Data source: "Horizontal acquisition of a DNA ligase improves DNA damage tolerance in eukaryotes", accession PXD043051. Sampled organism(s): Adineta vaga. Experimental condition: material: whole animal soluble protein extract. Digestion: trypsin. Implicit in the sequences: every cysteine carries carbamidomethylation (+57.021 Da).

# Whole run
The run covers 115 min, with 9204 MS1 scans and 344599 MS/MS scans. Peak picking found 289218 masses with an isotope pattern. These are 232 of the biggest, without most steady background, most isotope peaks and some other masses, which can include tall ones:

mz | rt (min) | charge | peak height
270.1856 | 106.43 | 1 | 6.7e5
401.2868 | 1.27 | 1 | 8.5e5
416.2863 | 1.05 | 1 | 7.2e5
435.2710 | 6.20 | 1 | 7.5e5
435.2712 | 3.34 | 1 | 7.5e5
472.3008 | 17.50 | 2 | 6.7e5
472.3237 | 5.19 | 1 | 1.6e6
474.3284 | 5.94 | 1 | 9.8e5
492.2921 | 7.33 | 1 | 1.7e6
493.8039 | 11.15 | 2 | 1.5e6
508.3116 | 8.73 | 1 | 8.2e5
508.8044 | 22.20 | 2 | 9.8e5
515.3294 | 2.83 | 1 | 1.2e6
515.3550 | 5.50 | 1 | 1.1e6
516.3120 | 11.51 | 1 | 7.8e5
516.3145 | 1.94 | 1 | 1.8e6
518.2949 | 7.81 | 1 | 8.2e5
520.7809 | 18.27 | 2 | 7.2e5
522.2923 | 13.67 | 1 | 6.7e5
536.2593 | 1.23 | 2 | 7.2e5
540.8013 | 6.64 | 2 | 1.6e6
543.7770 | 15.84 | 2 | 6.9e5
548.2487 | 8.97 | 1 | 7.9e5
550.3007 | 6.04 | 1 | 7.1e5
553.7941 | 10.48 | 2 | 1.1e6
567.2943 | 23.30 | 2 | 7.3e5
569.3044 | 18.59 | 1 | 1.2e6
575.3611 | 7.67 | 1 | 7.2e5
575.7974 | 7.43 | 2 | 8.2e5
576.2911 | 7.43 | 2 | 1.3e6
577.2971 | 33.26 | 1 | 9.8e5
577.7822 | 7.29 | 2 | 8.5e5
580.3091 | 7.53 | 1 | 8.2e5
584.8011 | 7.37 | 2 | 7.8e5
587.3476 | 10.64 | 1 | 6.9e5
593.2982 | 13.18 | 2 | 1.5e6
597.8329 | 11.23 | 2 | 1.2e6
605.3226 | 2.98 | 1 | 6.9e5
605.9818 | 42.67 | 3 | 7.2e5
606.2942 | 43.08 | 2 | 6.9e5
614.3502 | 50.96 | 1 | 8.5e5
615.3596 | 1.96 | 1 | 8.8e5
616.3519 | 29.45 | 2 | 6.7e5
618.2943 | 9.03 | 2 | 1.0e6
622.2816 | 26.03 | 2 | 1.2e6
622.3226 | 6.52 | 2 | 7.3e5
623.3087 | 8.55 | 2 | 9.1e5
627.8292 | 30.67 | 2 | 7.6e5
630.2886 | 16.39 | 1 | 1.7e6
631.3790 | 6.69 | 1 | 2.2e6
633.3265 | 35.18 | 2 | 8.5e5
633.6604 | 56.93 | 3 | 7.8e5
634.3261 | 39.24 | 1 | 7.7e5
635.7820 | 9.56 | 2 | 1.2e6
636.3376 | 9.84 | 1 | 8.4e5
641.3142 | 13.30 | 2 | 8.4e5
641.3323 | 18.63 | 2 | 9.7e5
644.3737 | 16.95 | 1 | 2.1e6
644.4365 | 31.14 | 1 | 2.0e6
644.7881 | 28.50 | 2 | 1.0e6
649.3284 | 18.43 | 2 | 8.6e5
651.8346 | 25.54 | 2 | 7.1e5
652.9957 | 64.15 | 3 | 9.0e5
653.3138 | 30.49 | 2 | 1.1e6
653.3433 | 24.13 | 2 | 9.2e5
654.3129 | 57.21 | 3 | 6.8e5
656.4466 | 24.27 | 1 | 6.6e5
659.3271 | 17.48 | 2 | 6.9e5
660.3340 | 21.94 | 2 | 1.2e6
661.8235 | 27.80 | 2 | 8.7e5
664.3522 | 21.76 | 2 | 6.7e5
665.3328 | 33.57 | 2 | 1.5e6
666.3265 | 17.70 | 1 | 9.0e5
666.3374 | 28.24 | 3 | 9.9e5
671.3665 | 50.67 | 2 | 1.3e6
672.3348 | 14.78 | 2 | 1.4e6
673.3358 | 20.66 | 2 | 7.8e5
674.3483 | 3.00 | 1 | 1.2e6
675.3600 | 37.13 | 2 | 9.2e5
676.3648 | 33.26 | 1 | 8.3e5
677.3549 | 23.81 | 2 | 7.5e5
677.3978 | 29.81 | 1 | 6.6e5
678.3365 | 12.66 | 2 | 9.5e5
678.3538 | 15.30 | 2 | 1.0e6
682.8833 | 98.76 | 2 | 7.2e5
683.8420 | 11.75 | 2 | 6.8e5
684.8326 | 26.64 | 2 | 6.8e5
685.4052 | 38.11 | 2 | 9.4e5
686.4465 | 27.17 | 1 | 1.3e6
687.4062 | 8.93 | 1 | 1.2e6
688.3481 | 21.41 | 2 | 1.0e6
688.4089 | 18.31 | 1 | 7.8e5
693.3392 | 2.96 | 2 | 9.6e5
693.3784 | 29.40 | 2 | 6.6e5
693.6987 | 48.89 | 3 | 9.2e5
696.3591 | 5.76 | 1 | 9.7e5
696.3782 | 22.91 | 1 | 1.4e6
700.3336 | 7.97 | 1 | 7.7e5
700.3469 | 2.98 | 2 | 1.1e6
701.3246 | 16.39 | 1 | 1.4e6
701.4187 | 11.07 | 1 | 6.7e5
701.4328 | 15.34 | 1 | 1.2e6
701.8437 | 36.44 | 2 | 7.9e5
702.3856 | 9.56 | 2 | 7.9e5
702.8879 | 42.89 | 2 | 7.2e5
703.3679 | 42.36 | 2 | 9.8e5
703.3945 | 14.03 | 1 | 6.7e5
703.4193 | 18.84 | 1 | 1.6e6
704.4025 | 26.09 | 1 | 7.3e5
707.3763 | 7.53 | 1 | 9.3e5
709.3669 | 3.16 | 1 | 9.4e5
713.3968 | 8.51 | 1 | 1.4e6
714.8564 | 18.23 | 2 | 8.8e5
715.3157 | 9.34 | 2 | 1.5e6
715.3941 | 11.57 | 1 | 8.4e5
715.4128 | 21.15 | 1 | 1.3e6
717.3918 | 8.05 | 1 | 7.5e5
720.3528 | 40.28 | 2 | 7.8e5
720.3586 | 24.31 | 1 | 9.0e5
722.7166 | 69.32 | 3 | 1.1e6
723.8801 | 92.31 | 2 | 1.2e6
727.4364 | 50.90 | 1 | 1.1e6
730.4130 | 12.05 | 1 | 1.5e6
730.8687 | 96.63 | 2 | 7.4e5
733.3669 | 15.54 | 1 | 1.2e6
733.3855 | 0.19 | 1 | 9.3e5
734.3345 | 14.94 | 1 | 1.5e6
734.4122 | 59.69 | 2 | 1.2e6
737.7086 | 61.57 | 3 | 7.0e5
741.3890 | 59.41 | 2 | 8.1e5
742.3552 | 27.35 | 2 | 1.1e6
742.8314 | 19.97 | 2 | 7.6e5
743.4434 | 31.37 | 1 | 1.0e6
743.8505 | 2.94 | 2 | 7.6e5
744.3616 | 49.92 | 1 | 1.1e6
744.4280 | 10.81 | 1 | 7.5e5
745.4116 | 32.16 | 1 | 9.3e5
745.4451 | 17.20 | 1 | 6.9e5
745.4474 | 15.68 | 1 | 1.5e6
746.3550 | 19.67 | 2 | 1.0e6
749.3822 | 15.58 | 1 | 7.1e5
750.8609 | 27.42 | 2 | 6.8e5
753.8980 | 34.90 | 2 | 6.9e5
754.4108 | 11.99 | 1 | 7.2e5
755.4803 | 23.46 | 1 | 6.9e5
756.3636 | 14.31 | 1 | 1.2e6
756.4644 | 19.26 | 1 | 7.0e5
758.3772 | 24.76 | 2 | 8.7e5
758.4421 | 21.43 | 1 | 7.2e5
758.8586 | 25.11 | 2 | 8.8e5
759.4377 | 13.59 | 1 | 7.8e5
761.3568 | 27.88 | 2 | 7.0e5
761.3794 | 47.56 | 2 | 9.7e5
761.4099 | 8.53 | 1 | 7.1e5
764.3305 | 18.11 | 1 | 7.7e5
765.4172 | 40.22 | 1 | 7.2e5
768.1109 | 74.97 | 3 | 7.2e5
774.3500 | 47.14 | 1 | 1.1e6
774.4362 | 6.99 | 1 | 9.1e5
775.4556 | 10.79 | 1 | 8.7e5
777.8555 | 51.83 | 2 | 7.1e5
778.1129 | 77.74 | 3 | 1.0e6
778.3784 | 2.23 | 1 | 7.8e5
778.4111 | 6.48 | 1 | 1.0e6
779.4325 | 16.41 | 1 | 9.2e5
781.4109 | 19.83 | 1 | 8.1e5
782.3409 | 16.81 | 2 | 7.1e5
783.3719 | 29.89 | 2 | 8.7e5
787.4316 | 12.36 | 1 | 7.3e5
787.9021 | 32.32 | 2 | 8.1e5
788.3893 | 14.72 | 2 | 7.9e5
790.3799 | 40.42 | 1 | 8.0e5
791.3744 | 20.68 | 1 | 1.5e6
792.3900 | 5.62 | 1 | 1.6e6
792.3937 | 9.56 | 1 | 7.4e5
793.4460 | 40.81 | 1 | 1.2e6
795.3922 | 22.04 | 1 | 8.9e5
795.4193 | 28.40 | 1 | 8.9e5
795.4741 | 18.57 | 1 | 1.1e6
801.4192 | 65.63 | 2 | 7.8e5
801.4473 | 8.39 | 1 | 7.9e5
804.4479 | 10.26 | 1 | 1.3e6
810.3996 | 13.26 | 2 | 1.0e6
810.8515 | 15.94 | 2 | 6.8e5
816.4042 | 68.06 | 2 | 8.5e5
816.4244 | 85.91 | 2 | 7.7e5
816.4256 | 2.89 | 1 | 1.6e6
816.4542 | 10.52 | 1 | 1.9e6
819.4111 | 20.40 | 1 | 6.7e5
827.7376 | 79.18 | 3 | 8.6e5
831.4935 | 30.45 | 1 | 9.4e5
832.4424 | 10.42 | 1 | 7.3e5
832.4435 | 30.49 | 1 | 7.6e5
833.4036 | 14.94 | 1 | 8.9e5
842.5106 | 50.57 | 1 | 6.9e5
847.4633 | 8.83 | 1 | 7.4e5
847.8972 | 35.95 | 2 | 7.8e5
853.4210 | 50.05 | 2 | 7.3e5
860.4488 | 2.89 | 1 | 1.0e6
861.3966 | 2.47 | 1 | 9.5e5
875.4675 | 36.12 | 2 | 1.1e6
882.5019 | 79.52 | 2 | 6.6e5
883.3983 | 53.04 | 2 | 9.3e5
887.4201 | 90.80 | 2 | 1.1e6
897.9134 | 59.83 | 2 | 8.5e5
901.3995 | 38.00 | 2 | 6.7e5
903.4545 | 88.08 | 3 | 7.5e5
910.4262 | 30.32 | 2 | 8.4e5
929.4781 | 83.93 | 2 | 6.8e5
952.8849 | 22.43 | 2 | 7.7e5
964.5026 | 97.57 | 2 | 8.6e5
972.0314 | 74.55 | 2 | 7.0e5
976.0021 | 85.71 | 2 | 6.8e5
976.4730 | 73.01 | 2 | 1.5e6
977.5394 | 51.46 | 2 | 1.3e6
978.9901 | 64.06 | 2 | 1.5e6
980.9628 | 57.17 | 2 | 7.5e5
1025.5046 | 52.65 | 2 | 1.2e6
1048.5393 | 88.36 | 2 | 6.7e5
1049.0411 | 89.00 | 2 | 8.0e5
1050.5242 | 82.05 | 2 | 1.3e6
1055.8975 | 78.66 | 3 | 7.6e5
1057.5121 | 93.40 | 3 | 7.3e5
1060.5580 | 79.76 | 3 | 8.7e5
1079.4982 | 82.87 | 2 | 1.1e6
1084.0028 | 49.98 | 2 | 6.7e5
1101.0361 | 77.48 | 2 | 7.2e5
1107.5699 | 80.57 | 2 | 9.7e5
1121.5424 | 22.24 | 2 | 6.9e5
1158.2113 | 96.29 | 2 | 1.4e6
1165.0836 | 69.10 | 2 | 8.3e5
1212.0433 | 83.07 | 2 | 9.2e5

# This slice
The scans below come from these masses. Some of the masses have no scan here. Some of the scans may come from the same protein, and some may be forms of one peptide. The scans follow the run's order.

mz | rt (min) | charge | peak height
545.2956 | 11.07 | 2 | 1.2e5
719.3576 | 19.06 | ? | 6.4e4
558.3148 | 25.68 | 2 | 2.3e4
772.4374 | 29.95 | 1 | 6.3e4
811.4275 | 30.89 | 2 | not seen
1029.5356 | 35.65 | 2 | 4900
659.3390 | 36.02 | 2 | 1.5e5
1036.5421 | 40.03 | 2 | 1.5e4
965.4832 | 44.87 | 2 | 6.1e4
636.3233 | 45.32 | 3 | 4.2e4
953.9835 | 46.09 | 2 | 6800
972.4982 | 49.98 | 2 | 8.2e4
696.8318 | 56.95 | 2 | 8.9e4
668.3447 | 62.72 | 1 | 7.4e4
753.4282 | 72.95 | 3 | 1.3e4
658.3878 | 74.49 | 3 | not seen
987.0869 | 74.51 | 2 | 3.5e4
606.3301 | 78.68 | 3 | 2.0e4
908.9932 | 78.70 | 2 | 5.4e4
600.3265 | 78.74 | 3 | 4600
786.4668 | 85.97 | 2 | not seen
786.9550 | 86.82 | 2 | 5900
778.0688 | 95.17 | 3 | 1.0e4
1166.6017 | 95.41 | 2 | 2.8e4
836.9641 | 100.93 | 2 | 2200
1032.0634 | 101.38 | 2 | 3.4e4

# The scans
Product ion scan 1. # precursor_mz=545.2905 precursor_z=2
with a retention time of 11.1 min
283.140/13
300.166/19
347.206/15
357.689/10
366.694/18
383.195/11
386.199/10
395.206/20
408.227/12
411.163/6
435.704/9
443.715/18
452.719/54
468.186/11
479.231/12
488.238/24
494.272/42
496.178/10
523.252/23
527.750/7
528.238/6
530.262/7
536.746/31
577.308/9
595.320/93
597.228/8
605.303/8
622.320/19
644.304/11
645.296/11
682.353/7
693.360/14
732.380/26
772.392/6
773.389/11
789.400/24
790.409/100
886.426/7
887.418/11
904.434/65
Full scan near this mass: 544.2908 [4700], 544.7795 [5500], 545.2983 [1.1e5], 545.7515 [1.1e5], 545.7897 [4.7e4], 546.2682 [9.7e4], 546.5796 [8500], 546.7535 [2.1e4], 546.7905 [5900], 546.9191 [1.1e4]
Explained peaks: 408.227 y3 +FNK | 523.252 y4 +D | 622.320 y5 +V | 693.360 y6 +A | 790.409 y7 +P | 300.166 b3 +GKN | 682.353 b7 | 772.392 y7-H2O | 773.389 y7-NH3 | 887.418 y8-NH3 | 283.140 b3-NH3 | 383.195 internal PAVD | 530.262 internal PAVDF | 644.304 internal PAVDFN
First choice: GKNPAVDFNK
Chance of being right: 99%

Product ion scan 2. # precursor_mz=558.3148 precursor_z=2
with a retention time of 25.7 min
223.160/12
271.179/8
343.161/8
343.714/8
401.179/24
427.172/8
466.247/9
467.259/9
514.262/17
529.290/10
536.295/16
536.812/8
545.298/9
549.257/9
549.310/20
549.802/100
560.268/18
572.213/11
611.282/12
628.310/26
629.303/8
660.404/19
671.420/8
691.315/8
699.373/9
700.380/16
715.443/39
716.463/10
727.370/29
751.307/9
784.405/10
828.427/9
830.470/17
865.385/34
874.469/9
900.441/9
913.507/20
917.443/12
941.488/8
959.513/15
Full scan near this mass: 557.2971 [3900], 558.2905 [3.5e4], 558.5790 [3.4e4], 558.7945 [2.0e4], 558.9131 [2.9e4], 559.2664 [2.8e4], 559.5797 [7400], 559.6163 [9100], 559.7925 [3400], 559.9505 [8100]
Explained peaks: 715.443 y6 | 830.470 y7 +D | 959.513 y8 +E | 401.179 b3 +RED | 514.262 b4 +L | 628.310 b5 +N | 727.370 b6 +V | 828.427 b7 +T | 941.488 b8 +L | 271.179 y2-NH3 | 611.282 b5-NH3 | 699.373 a6 | 913.507 a8 | 549.310 prec-H2O^2 | 549.802 prec-NH3^2 | 343.161 internal DLN
First choice: REDLNVTLR
Chance of being right: 99%

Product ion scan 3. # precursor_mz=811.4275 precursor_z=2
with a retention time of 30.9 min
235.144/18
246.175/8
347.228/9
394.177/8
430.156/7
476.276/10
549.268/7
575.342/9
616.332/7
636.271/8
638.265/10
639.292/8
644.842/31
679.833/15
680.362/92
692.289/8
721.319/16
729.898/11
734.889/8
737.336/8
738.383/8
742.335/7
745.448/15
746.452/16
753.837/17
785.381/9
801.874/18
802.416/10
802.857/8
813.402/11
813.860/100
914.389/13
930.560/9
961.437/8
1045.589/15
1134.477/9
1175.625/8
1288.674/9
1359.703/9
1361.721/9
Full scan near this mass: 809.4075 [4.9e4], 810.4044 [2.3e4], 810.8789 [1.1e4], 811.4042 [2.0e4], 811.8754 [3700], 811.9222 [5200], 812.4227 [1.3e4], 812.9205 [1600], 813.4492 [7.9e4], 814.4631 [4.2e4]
Explained peaks: nothing assigned
First choice: unassigned

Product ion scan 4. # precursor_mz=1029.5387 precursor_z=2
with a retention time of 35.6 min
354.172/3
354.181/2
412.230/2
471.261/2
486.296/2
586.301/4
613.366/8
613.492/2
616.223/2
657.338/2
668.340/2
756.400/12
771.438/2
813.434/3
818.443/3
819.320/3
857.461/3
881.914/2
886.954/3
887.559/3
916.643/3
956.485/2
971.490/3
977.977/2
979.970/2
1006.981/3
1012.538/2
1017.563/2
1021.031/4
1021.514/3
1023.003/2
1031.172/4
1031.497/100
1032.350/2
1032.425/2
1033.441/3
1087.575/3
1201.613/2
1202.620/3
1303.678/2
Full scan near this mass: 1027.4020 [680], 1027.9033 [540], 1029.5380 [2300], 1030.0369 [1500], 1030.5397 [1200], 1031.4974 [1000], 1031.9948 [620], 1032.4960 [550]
Explained peaks: 613.366 y5 | 771.438 y7 +GT | 1087.575 y11 | 1201.613 y12 +N | 586.301 b5 | 657.338 b6 +A | 756.400 b7 +V | 857.461 b8 +T | 971.490 b9 +N | 956.485 b19^2 | 1021.031 prec-NH3^2 | 1202.620 y12 13C
First choice: KEAAWAVTNATSGGTPQQIK
Chance of being right: 90%

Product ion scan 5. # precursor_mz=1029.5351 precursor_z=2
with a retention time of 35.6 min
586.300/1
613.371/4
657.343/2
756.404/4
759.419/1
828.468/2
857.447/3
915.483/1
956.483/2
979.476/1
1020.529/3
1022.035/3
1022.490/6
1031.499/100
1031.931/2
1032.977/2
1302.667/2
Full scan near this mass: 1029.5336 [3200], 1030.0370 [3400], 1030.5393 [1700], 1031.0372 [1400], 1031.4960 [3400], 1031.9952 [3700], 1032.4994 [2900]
Same precursor as scan 4 and at about the same time. Recurring here: that scan's b5, b6, b7, b8, b19^2 and y5.
Explained peaks: 613.371 y5 | 828.468 y8 +GGT | 915.483 y9 +S | 1302.667 y13 | 586.300 b5 | 657.343 b6 +A | 756.404 b7 +V | 857.447 b8 +T | 956.483 b19^2 | 1020.529 prec-H2O^2
First choice: KEAAWAVTNATSGGTPQQIK
Chance of being right: 90%

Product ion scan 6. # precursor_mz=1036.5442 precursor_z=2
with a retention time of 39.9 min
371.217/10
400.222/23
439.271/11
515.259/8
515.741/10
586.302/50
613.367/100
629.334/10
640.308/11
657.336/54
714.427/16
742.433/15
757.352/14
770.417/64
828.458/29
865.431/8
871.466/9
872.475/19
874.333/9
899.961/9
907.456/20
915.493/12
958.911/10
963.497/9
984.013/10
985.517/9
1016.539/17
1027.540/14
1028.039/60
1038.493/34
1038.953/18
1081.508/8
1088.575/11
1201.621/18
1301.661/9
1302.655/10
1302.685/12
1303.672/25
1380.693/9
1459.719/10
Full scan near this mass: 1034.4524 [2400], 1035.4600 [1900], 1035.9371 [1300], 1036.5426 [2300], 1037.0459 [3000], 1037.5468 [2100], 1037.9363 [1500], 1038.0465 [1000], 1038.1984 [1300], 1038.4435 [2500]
Explained peaks: nothing assigned
First choice: no reliable match

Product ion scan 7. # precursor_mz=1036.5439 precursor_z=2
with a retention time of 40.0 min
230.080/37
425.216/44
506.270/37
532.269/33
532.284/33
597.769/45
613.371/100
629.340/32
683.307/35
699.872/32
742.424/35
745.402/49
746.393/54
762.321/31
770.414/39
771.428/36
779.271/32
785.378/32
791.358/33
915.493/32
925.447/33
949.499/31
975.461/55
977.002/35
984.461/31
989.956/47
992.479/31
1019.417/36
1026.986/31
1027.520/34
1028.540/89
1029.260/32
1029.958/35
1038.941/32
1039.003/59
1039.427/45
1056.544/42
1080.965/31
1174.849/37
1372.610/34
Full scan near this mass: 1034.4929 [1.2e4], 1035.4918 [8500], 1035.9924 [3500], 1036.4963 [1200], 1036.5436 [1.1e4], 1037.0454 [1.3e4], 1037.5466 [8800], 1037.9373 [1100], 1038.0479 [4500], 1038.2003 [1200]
Explained peaks: 613.371 y5 | 771.428 y7 +GT | 915.493 y9 +SG | 770.414 b7 | 1056.544 b10 +TNA | 742.424 a7 | 1027.520 prec-H2O^2
First choice: KE(me)AAWAVTNATSGGTPQQIK
Chance of being right: 30%
Competing matches: K(me)EAAWAVTNATSGGTPQQIK 10%; something else 60%

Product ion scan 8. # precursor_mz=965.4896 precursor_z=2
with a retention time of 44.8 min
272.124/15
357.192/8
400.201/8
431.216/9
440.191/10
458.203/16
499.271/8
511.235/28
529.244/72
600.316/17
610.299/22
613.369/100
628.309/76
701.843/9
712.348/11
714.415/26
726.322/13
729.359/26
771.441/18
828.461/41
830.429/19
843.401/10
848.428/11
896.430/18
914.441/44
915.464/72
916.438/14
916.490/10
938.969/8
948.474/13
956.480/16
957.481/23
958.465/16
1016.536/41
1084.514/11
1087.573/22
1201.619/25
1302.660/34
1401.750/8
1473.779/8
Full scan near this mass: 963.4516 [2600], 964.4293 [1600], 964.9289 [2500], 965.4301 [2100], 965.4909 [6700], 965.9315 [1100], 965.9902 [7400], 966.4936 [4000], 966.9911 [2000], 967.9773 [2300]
Compared with scan 5, this peptide measures about 128.09 Da lighter. The peaks in common include that scan's y5, y8 and y13. Moved by the same mass: scan 5's b5 to 458.203 (b4 here), b6 to 529.244 (b5 here), b7 to 628.309 (b6 here), b8 to 729.359 (b7 here).
Explained peaks: 613.369 y5 | 714.415 y6 +T | 771.441 y7 +G | 828.461 y8 +G | 1016.536 y10 +TS | 1087.573 y11 +A | 1201.619 y12 +N | 1302.660 y13 +T | 1401.750 y14 +V | 272.124 b3 +EAA | 458.203 b4 +W | 529.244 b5 +A | 628.309 b6 +V | 729.359 b7 +T | 843.401 b8 +N | 914.441 b9 +A | 440.191 b4-H2O | 511.235 b5-H2O | 610.299 b6-H2O | 896.430 b9-H2O | 1084.514 b11-H2O | 600.316 a6 | 956.480 prec-H2O^2 | 357.192 internal WAV | 400.201 internal AAWA
First choice: EAAWAVTNATSGGTPQQIK
Chance of being right: 99%

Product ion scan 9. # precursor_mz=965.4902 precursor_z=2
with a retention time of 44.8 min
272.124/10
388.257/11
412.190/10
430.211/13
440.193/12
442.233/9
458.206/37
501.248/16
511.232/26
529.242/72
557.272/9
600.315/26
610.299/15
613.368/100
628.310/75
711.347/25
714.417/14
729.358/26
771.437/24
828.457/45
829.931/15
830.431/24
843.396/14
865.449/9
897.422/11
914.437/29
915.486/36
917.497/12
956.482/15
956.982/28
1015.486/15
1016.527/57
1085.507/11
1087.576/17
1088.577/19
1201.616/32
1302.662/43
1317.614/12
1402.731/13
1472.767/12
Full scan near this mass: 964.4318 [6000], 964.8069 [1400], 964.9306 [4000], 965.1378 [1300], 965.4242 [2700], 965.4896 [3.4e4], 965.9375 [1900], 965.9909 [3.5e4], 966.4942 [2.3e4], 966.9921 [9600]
Same precursor as scan 8 and at about the same time. The peaks in common include that scan's y5, y6, y7, y8, y10, y11, y12 and y13.
Explained peaks: 388.257 y3 +QIK | 613.368 y5 +PQ | 714.417 y6 +T | 771.437 y7 +G | 828.457 y8 +G | 915.486 y9 +S | 1016.527 y10 +T | 1087.576 y11 +A | 1201.616 y12 +N | 1302.662 y13 +T | 1472.767 y15 +AV | 829.931 y16^2 +W | 865.449 y17^2 +A | 272.124 b3 +EAA | 458.206 b4 +W | 529.242 b5 +A | 628.310 b6 +V | 729.358 b7 +T | 843.396 b8 +N | 914.437 b9 +A | 1015.486 b10 +T | 1317.614 b14 | 440.193 b4-H2O | 511.232 b5-H2O | 610.299 b6-H2O | 711.347 b7-H2O | 897.422 b9-NH3 | 430.211 a4 | 501.248 a5 | 600.315 a6 | 956.482 prec-H2O^2 | 956.982 prec-NH3^2 | 830.431 y16^2 13C | 1088.577 y11 13C
First choice: EAAWAVTNATSGGTPQQIK
Chance of being right: 99%

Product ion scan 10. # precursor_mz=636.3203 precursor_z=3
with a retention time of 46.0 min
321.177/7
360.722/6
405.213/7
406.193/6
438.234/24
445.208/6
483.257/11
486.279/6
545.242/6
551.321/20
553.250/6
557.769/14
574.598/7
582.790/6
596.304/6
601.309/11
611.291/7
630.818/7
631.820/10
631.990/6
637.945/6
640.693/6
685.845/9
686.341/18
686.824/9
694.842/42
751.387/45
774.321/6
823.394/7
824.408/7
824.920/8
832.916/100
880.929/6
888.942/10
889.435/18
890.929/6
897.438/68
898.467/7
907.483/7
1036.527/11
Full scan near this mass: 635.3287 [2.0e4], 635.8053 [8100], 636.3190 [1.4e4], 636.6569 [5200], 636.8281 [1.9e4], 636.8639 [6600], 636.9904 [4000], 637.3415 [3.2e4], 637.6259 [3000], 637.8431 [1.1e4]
Explained peaks: 438.234 y3 +YQK | 551.321 y4 +I | 907.483 y7 +NIE | 1036.527 y8 +E | 630.818 y10^2 +SH | 694.842 y11^2 +Q | 751.387 y12^2 +L | 832.916 y13^2 +Y | 897.438 y14^2 +E | 406.193 b3 +IEY | 557.769 b9^2 | 880.929 b14^2 | 685.845 y11-H2O^2 | 686.341 y11-NH3^2 | 824.408 y13-NH3^2 | 888.942 y14-NH3^2 | 405.213 internal YLQ
First choice: IEYLQSHENIEIYQK
Chance of being right: 99%

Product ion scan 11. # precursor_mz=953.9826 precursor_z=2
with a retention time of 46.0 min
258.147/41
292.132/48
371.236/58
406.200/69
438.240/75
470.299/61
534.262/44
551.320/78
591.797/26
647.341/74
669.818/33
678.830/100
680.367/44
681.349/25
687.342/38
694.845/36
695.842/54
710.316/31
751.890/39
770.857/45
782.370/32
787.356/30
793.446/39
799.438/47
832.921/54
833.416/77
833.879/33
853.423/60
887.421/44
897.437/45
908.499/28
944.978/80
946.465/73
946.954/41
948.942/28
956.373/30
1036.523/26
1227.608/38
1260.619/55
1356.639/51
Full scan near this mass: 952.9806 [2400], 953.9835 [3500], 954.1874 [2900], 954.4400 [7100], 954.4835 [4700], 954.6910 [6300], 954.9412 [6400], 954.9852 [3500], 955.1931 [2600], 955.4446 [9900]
The same neutral mass as scan 10, at another charge and at about the same time. Recurring here: that scan's b3, y3, y4, y8, y11^2, y13^2 and y14^2.
Explained peaks: 438.240 y3 +YQK | 551.320 y4 +I | 680.367 y5 +E | 793.446 y6 +I | 1036.523 y8 +EN | 1260.619 y10 +SH | 694.845 y11^2 +Q | 832.921 y13^2 +YL | 897.437 y14^2 +E | 406.200 b3 +IEY | 647.341 b5 +LQ | 1227.608 b10 | 1356.639 b11 +E | 678.830 b11^2 | 258.147 y2-NH3 | 853.423 b7-H2O | 669.818 b11-H2O^2 | 944.978 prec-H2O^2 | 292.132 internal YQ | 833.416 y13^2 13C
First choice: IEYLQSHENIEIYQK
Chance of being right: 99%

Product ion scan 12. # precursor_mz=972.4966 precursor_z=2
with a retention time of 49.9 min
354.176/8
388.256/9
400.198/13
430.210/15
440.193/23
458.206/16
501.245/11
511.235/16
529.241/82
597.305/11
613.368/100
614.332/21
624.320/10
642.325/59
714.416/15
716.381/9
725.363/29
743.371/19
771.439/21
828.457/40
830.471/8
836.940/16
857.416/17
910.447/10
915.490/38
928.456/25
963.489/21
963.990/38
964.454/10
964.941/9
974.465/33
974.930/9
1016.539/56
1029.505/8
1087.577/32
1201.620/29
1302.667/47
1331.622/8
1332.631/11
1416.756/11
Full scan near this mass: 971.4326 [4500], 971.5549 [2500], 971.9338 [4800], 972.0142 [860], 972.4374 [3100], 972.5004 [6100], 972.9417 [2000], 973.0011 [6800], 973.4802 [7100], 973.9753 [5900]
Explained peaks: nothing assigned
First choice: not identified

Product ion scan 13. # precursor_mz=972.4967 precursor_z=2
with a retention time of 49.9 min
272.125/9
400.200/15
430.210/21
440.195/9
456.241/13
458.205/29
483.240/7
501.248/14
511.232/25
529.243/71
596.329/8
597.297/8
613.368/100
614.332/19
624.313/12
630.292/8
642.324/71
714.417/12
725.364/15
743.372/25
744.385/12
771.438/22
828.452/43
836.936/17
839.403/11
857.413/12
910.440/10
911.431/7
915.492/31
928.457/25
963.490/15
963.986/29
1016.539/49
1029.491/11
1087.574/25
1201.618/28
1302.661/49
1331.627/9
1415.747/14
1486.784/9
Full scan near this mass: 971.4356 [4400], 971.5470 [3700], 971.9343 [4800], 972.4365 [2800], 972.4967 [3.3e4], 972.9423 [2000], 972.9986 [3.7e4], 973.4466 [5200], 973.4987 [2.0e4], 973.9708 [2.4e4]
Explained peaks: nothing assigned
First choice: no reliable match

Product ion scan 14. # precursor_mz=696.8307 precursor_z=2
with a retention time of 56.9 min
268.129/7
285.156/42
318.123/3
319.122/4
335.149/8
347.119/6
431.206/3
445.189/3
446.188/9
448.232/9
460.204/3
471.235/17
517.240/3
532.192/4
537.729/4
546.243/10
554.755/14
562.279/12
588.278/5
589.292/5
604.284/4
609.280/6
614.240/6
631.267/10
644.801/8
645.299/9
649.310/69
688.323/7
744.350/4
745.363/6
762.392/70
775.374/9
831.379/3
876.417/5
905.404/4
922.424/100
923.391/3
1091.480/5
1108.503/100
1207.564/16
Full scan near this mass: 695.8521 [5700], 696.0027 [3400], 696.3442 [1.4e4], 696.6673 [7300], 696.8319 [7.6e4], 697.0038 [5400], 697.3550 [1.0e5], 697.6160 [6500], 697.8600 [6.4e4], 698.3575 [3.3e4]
Explained peaks: 335.149 y2 +CR | 448.232 y3 +L | 562.279 y4 +N | 649.310 y5 +S | 762.392 y6 +L | 922.424 y7 +C | 1108.503 y8 +W | 554.755 y8^2 | 1207.564 y9 +V | 604.284 y9^2 | 285.156 b3 +NAV | 471.235 b4 +W | 631.267 b5 +C | 744.350 b6 +L | 831.379 b7 +S | 318.123 y2-NH3 | 431.206 y3-NH3 | 745.363 y6-NH3 | 905.404 y7-NH3 | 1091.480 y8-NH3 | 546.243 y8-NH3^2 | 268.129 b3-NH3 | 614.240 b5-NH3 | 688.323 prec-NH3^2 | 319.122 internal WC-CO | 347.119 internal WC | 446.188 internal VWC | 460.204 internal WCL
First choice: NAVWCLSNLCR
Chance of being right: 99%

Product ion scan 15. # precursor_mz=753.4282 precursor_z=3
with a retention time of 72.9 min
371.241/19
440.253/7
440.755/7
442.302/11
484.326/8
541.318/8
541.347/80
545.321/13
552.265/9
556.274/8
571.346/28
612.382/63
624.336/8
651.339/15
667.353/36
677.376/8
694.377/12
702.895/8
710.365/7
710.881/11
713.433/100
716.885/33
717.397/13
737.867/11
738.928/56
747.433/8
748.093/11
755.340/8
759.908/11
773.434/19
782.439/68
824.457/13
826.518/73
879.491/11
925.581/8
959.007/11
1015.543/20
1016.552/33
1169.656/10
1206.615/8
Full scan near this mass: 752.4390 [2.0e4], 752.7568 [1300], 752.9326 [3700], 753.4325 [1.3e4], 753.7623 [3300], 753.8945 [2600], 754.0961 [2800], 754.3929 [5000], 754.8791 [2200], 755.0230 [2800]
Explained peaks: 371.241 y3 +VPR | 484.326 y4 +I | 541.347 y5 +G | 612.382 y6 +A | 713.433 y7 +T | 826.518 y8 +I | 925.581 y9 +V | 1169.656 y11 +DE | 738.928 y14^2 +PPI | 1016.552 y19^2 | 442.302 b4 | 571.346 b5 +E | 782.439 b7 +PN | 879.491 b8 +P | 440.253 b8^2 | 545.321 b10^2 +PI | 667.353 b12^2 +DE | 716.885 b13^2 +V | 773.434 b14^2 +I | 747.433 prec-H2O^3 | 552.265 internal PPIDE | 651.339 internal PPIDEV | 440.755 b8^2 13C
First choice: LLSKEPNPPIDEVITAGIVPR
Chance of being right: 99%

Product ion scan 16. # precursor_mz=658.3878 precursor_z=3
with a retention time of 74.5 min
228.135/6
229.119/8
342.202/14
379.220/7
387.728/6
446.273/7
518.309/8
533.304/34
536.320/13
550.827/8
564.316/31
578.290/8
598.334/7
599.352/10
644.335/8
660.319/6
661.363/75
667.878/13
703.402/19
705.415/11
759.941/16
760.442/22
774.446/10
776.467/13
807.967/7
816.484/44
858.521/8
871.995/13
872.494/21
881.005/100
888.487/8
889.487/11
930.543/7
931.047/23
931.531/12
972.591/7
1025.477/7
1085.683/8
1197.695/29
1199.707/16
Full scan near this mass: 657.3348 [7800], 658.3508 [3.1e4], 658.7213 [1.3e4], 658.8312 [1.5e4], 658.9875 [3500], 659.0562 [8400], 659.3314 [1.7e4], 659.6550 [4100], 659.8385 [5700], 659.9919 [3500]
Explained peaks: 446.273 y4 | 533.304 y5 +S | 661.363 y6 +Q | 550.827 y10^2 | 1197.695 y11 +P | 599.352 y11^2 | 667.878 y12^2 +H | 703.402 y13^2 +A | 759.941 y14^2 +L | 816.484 y15^2 +L | 881.005 y16^2 +E | 930.543 y17^2 +V | 342.202 b3 +LVE | 776.467 b7 | 807.967 b15^2 | 644.335 y6-NH3 | 871.995 y16-H2O^2 | 872.494 y16-NH3^2 | 228.135 internal LN | 229.119 internal VE | 760.442 y14^2 13C
First choice: LVELLAHPILNVQSSALR
Chance of being right: 99%

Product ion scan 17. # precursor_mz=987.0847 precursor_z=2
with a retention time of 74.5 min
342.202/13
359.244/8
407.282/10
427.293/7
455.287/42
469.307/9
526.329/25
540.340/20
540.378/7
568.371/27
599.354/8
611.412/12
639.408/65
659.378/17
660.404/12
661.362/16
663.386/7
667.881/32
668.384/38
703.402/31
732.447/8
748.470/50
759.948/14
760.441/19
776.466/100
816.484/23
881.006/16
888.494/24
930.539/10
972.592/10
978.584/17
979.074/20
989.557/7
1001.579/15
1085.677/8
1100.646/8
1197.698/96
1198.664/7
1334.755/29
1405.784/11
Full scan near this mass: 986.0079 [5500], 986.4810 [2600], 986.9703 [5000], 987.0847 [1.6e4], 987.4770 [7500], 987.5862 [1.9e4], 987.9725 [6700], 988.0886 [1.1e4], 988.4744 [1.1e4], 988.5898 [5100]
Same neutral mass as scan 16, in a different charge state and at about the same time. Shared peaks include that scan's y11, y11^2, y12^2, y13^2, y14^2, y15^2, y16^2 and y17^2.
Explained peaks: 359.244 y3 +ALR | 661.362 y6 +QSS | 760.441 y7 +V | 1100.646 y10 +ILN | 1197.698 y11 +P | 599.354 y11^2 | 1334.755 y12 +H | 667.881 y12^2 | 1405.784 y13 +A | 703.402 y13^2 | 759.948 y14^2 +L | 816.484 y15^2 +L | 881.006 y16^2 +E | 930.539 y17^2 +V | 342.202 b3 +LVE | 455.287 b4 +L | 568.371 b5 +L | 639.408 b6 +A | 776.466 b7 +H | 427.293 a4 | 540.378 a5 | 611.412 a6 | 748.470 a7 | 668.384 y12^2 13C
First choice: LVELLAHPILNVQSSALR
Chance of being right: 99%

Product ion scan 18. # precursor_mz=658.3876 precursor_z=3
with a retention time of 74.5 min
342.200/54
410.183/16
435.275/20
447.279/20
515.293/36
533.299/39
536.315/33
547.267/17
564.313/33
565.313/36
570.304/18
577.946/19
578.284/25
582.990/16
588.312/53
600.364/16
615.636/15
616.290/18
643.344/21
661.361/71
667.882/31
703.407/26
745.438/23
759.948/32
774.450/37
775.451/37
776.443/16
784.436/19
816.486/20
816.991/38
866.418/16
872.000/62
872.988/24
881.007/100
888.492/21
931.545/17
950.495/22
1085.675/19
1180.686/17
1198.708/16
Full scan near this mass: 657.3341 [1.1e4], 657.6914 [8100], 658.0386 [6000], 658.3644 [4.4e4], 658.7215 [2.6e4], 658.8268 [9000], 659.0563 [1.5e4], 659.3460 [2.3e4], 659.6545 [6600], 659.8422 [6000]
The same precursor as scan 16 and at about the same time. Recurring here: that scan's b3, y5, y6, y12^2, y13^2, y14^2, y15^2 and y16^2.
Explained peaks: 533.299 y5 | 661.361 y6 +Q | 667.882 y12^2 | 703.407 y13^2 +A | 759.948 y14^2 +L | 816.486 y15^2 +L | 881.007 y16^2 +E | 342.200 b3 +LVE | 515.293 y5-H2O | 643.344 y6-H2O | 1180.686 y11-NH3 | 872.000 y16-H2O^2 | 435.275 internal LLAH | 816.991 y15^2 13C
First choice: LVELLAHPILNVQSSALR
Chance of being right: 90%

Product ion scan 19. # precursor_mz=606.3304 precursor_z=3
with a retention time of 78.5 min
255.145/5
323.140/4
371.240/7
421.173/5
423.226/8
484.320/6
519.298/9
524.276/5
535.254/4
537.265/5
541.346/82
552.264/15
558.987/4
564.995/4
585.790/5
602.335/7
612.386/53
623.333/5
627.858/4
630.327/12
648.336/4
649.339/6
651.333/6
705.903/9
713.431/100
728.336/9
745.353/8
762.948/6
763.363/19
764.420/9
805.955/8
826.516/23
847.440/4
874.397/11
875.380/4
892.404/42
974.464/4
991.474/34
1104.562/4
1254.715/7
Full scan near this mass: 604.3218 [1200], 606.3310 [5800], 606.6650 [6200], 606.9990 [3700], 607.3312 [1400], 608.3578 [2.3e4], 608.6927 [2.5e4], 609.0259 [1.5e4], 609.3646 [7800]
Compared with scan 15, this peptide measures about 441.29 Da lighter. Shared peaks include scan 15's y3, y4, y5, y6, y7 and y8.
Explained peaks: 371.240 y3 +VPR | 484.320 y4 +I | 541.346 y5 +G | 612.386 y6 +A | 713.431 y7 +T | 826.516 y8 +I | 535.254 b5 | 648.336 b6 +I | 763.363 b7 +D | 892.404 b8 +E | 991.474 b9 +V | 1104.562 b10 +I | 255.145 y2-NH3 | 421.173 b4-NH3 | 630.327 b6-H2O | 745.353 b7-H2O | 874.397 b8-H2O | 875.380 b8-NH3 | 423.226 internal PPID | 552.264 internal PPIDE | 651.333 internal PPIDEV
First choice: EPNPPIDEVITAGIVPR
Chance of being right: 99%

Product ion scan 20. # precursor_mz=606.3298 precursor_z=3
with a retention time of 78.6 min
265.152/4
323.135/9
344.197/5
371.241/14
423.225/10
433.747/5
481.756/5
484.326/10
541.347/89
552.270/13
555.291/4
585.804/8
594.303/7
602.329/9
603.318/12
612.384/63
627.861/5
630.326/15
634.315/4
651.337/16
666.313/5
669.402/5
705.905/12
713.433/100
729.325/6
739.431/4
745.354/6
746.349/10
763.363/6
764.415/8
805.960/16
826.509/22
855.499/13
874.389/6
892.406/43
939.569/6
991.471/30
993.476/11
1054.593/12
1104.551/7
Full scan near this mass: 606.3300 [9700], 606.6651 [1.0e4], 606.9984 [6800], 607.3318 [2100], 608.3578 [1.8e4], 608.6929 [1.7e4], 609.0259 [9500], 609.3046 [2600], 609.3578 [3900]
Same precursor as scan 19 and at about the same time. The peaks in common include that scan's b9, b10, y3, y4, y5, y6, y7 and y8.
Explained peaks: 371.241 y3 +VPR | 484.326 y4 +I | 541.347 y5 +G | 612.384 y6 +A | 713.433 y7 +T | 826.509 y8 +I | 763.363 b7 | 892.406 b8 +E | 991.471 b9 +V | 1104.551 b10 +I | 323.135 b3-H2O | 630.326 b6-H2O | 745.354 b7-H2O | 874.389 b8-H2O | 423.225 internal PPID | 552.270 internal PPIDE | 651.337 internal PPIDEV
First choice: EPNPPIDEVITAGIVPR
Chance of being right: 99%

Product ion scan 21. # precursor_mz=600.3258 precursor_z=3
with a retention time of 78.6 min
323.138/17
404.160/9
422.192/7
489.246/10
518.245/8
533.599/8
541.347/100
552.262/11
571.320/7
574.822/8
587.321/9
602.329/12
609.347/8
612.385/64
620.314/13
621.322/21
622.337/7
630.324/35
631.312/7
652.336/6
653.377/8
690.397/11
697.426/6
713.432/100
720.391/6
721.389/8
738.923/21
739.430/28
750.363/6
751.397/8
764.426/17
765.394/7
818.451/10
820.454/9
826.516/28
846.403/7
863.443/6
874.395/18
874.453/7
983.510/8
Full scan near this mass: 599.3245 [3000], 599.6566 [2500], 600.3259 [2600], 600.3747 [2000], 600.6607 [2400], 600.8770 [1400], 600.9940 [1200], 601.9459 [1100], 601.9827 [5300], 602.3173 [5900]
Compared with scan 20, this peptide measures about 18.01 Da lighter. Shared peaks include that scan's y5, y6, y7 and y8. Moved by the same mass: that scan's b8 to 874.395.
Explained peaks: 541.347 y5 | 612.385 y6 +A | 713.432 y7 +T | 826.516 y8 +I | 690.397 y13^2 | 738.923 y14^2 +P | 323.138 b3 +(pyro)-EPN | 630.324 b6 +PPI | 874.395 b8 +DE | 602.329 a6 | 846.403 a8 | 739.430 y14^2 13C
First choice: (pyro)-EPNPPIDEVITAGIVPR
Chance of being right: 70%
Competing matches: something else 30%

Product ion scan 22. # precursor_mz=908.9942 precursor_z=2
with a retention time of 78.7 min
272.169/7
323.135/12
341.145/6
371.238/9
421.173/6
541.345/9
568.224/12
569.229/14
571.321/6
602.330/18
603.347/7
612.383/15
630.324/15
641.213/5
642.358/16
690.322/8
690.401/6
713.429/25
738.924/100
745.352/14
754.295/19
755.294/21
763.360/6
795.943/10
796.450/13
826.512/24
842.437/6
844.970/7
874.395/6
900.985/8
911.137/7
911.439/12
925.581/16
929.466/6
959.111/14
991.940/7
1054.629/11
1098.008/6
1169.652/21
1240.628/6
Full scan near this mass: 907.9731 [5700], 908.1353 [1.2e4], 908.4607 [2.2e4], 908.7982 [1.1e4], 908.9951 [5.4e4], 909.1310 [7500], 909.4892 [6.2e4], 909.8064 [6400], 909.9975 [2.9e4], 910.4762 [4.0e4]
The same neutral mass as scan 19, in a different charge state and at about the same time. Shared peaks include scan 19's b7, y3, y5, y6, y7 and y8.
Explained peaks: 272.169 y2 +PR | 371.238 y3 +V | 541.345 y5 +GI | 612.383 y6 +A | 713.429 y7 +T | 826.512 y8 +I | 925.581 y9 +V | 1054.629 y10 +E | 1169.652 y11 +D | 690.401 y13^2 +PI | 738.924 y14^2 +P | 795.943 y15^2 +N | 341.145 b3 +EPN | 763.360 b7 | 323.135 b3-H2O | 421.173 b4-NH3 | 630.324 b6-H2O | 745.352 b7-H2O | 874.395 b8-H2O | 796.450 y15^2 13C
First choice: EPNPPIDEVITAGIVPR
Chance of being right: 99%

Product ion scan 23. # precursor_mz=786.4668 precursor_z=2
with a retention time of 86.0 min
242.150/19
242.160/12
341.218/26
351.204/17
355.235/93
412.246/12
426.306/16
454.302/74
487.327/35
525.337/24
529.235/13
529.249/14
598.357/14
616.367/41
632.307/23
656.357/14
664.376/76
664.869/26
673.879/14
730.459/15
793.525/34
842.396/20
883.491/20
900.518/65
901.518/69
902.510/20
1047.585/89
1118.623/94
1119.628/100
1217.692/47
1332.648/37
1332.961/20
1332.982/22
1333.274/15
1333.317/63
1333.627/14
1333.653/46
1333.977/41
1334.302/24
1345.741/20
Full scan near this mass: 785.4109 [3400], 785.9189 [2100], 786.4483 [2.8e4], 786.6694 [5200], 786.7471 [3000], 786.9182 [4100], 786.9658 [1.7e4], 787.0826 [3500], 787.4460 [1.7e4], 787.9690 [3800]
Explained peaks: 487.327 y4 | 616.367 y5 +E | 900.518 y8 +NGL | 1047.585 y9 +F | 1118.623 y10 +A | 1217.692 y11 +V | 1345.741 y12 +Q | 355.235 b3 +IIQ | 454.302 b4 +V | 525.337 b5 +A | 598.357 y5-H2O | 883.491 y8-NH3 | 664.376 y12-H2O^2 | 664.869 y12-NH3^2 | 426.306 a4 | 242.150 internal IQ | 341.218 internal IQV | 901.518 y8 13C | 1119.628 y10 13C
First choice: IIQVAFNGLENILK
Chance of being right: 99%

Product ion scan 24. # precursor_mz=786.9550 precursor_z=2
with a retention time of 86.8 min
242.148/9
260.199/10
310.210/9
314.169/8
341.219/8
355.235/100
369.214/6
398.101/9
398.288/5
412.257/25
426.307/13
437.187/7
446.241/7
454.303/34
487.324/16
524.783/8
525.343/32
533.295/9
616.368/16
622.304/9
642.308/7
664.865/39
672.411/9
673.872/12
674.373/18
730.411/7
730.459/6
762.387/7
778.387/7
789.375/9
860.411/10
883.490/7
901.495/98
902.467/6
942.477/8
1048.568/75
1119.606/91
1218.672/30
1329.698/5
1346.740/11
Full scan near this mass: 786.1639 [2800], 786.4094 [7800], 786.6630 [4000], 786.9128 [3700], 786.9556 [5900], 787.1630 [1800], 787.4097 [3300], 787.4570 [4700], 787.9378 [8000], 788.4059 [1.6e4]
Compared with scan 23, the neutral mass is about 0.98 Da heavier. The peaks in common include that scan's b3, b4, b5, y4 and y5. Shifted by that mass: that scan's y8 to 901.495, y9 to 1048.568, y10 to 1119.606, y11 to 1218.672, y12 to 1346.740.
Explained peaks: 260.199 y2 +LK | 487.324 y4 +NI | 616.368 y5 +E | 901.495 y8 +N(deam)GL | 1048.568 y9 +F | 524.783 y9^2 | 1119.606 y10 +A | 1218.672 y11 +V | 1346.740 y12 +Q | 673.872 y12^2 | 730.411 y13^2 +I | 355.235 b3 +IIQ | 454.303 b4 +V | 525.343 b5 +A | 672.411 b6 +F | 883.490 y8-H2O | 1329.698 y12-NH3 | 664.865 y12-H2O^2 | 426.307 a4 | 242.148 internal IQ | 341.219 internal IQV | 412.257 internal IQVA | 446.241 internal QVAF | 674.373 y12^2 13C
First choice: IIQVAFN(deam)GLENILK
Chance of being right: 95%

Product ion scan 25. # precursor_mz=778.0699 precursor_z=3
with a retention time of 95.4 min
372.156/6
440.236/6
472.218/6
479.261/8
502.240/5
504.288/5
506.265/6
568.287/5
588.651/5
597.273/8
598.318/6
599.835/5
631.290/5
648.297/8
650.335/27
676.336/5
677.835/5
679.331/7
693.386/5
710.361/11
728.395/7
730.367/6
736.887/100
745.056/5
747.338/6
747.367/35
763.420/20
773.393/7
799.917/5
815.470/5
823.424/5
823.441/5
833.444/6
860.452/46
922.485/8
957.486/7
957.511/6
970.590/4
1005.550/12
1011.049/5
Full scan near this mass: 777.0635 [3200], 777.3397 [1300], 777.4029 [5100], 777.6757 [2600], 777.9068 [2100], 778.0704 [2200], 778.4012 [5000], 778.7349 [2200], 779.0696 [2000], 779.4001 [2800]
Explained peaks: 650.335 y6 | 763.420 y7 +L | 1005.550 y9 +EL | 736.887 y13^2 | 676.336 b6 | 747.367 b7 +A | 860.452 b8 +I | 957.511 b9 +P | 597.273 internal PPLCE
First choice: YVIDQGAIPPLCELLSVTDTK
Chance of being right: 90%

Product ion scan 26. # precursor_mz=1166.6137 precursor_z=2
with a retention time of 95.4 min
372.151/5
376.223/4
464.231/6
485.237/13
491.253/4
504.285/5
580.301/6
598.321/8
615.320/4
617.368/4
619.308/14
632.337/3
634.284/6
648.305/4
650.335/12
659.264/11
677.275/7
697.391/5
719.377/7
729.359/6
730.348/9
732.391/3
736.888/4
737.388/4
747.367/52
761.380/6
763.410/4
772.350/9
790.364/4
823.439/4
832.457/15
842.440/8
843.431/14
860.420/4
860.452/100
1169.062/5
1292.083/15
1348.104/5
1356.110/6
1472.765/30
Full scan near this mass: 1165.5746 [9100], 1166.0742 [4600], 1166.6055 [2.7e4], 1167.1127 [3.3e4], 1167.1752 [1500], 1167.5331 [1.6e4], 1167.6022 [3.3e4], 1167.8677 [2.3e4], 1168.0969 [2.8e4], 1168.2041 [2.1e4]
Same neutral mass as scan 25, at another charge and at about the same time. Recurring here: that scan's b7, b8, y6 and y13^2.
Explained peaks: 464.231 y4 | 650.335 y6 +SV | 1472.765 y13 | 736.888 y13^2 | 376.223 b3 +YVI | 491.253 b4 +D | 619.308 b5 +Q | 747.367 b7 +GA | 860.452 b8 +I | 729.359 b7-H2O | 730.348 b7-NH3 | 842.440 b8-H2O | 843.431 b8-NH3 | 719.377 a7 | 832.457 a8 | 372.151 internal DQGA | 737.388 y13^2 13C
First choice: YVIDQGAIPPLCELLSVTDTK
Chance of being right: 90%

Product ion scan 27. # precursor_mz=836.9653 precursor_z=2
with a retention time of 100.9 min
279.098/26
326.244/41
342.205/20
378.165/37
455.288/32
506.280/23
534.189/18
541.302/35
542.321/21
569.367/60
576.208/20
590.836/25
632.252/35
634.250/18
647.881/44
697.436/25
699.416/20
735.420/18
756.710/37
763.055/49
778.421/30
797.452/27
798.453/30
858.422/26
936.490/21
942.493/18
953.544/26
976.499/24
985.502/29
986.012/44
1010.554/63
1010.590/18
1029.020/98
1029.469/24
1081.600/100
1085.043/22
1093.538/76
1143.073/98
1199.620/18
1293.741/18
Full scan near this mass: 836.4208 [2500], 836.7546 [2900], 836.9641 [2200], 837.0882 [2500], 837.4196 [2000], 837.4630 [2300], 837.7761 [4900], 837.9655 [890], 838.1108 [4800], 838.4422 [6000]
Explained peaks: 569.367 y5 | 279.098 b2 +DY | 378.165 b3 +V | 976.499 b9 | 342.205 y3-NH3 | 455.288 y4-NH3
First choice: DYVLDTGVLQPLLNI
Chance of being right: 70%
Competing matches: something else 30%

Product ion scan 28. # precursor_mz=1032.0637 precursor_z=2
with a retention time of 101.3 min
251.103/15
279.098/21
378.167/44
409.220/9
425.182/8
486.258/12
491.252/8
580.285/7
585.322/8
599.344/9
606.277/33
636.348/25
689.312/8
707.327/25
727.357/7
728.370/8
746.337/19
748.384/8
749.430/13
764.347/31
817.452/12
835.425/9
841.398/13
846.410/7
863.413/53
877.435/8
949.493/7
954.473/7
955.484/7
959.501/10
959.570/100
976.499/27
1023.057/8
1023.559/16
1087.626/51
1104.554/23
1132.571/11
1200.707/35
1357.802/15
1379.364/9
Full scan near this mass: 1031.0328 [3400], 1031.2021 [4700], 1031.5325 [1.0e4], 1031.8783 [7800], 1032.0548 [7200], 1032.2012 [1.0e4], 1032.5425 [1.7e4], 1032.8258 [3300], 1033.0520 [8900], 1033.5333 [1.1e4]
Explained peaks: 409.220 y3 +FSR | 636.348 y5 +NI | 749.430 y6 +L | 959.570 y8 +PL | 1087.626 y9 +Q | 1200.707 y10 +L | 279.098 b2 +DY | 378.167 b3 +V | 491.252 b4 +L | 606.277 b5 +D | 707.327 b6 +T | 764.347 b7 +G | 863.413 b8 +V | 976.499 b9 +L | 1104.554 b10 +Q | 689.312 b6-H2O | 746.337 b7-H2O | 251.103 a2 | 835.425 a8 | 1023.057 prec-H2O^2 | 1023.559 prec-NH3^2
First choice: DYVLDTGVLQPLLNIFSR
Chance of being right: 99%

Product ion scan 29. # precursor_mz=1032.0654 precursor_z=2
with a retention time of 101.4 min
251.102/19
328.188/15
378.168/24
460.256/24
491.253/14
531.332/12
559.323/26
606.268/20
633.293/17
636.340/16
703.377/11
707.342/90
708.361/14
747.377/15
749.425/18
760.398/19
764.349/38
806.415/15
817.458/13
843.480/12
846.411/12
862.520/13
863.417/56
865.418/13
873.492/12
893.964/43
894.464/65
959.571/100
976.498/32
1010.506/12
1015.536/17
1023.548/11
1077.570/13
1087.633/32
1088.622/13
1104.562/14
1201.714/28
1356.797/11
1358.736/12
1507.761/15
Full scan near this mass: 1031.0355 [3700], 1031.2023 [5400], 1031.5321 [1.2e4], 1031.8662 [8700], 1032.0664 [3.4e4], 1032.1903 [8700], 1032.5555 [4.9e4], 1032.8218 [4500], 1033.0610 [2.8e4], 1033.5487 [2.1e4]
The same precursor as scan 28 and at about the same time. The peaks in common include that scan's b7, b8, b9, b10, y5, y6, y8 and y9.
Explained peaks: 636.340 y5 | 749.425 y6 +L | 862.520 y7 +L | 959.571 y8 +P | 1087.633 y9 +Q | 1356.797 y12 +GVL | 843.480 y15^2 +LDT | 378.168 b3 +DYV | 491.253 b4 +L | 606.268 b5 +D | 764.349 b7 +TG | 863.417 b8 +V | 976.498 b9 +L | 1104.562 b10 +Q | 251.102 a2 | 1023.548 prec-NH3^2 | 328.188 internal VLD
First choice: DYVLDTGVLQPLLNIFSR
Chance of being right: 99%
Further peaks fit a co-eluting peptide: GFVVGVSGGIDSALVSTLCAR (2+), giving 460.256 b5 | 559.323 b6 | 703.377 b8 | 760.398 b9 | 873.492 b10 | 1077.570 y10 | 1358.736 b15

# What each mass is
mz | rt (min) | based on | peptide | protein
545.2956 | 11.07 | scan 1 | GKNPAVDFNK | Importin subunit alpha (A0A814I0R2)
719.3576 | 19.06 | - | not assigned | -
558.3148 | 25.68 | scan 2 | REDLNVTLR | Importin subunit alpha (A0A814I0R2)
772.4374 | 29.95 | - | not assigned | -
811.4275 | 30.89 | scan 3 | not assigned | -
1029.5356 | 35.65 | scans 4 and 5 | KEAAWAVTNATSGGTPQQIK | Importin subunit alpha (A0A814I0R2)
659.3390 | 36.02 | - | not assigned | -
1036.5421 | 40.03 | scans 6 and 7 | KE(me)AAWAVTNATSGGTPQQIK (only a guess) | Importin subunit alpha (A0A814I0R2), if the peptide is right
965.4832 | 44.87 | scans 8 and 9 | EAAWAVTNATSGGTPQQIK | Importin subunit alpha (A0A814I0R2)
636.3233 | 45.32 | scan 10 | IEYLQSHENIEIYQK | Importin subunit alpha (A0A814I0R2)
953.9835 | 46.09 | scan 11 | IEYLQSHENIEIYQK | Importin subunit alpha (A0A814I0R2)
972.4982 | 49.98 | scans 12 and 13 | not assigned | -
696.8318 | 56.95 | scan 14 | NAVWCLSNLCR | Importin subunit alpha (A0A814I0R2)
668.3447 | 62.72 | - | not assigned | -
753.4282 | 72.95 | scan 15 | LLSKEPNPPIDEVITAGIVPR | Importin subunit alpha (A0A814I0R2)
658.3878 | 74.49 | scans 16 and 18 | LVELLAHPILNVQSSALR | Importin subunit alpha (A0A814I0R2)
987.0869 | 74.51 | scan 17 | LVELLAHPILNVQSSALR | Importin subunit alpha (A0A814I0R2)
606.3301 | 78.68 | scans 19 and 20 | EPNPPIDEVITAGIVPR | Importin subunit alpha (A0A814I0R2)
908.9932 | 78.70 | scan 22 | EPNPPIDEVITAGIVPR | Importin subunit alpha (A0A814I0R2)
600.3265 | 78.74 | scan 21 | (pyro)-EPNPPIDEVITAGIVPR (uncertain) | Importin subunit alpha (A0A814I0R2), if the peptide is right
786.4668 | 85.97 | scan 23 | IIQVAFNGLENILK | Importin subunit alpha (A0A814I0R2)
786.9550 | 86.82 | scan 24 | IIQVAFN(deam)GLENILK | Importin subunit alpha (A0A814I0R2)
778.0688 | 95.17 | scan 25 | YVIDQGAIPPLCELLSVTDTK | Importin subunit alpha (A0A814I0R2)
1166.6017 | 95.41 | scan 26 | YVIDQGAIPPLCELLSVTDTK | Importin subunit alpha (A0A814I0R2)
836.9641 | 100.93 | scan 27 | DYVLDTGVLQPLLNI (uncertain) | Importin subunit alpha (A0A814I0R2), if the peptide is right
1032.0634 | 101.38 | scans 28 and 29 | DYVLDTGVLQPLLNIFSR | Importin subunit alpha (A0A814I0R2)

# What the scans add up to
- Scans 1, 2, 4, 5, 8, 9, 10, 11, 14, 15, 16, 17, 18, 19, 20, 22, 23, 24, 25, 26, 28 and 29: 12 peptides of Importin subunit alpha (EDS130_LOCUS15620, A0A814I0R2, Adineta ricciae). These scans cover residues 24-32, 101-121, 195-212, 221-241, 291-308, 388-442 and 470-484 of its 545 residues. Scans 7, 21 and 27 may belong here too.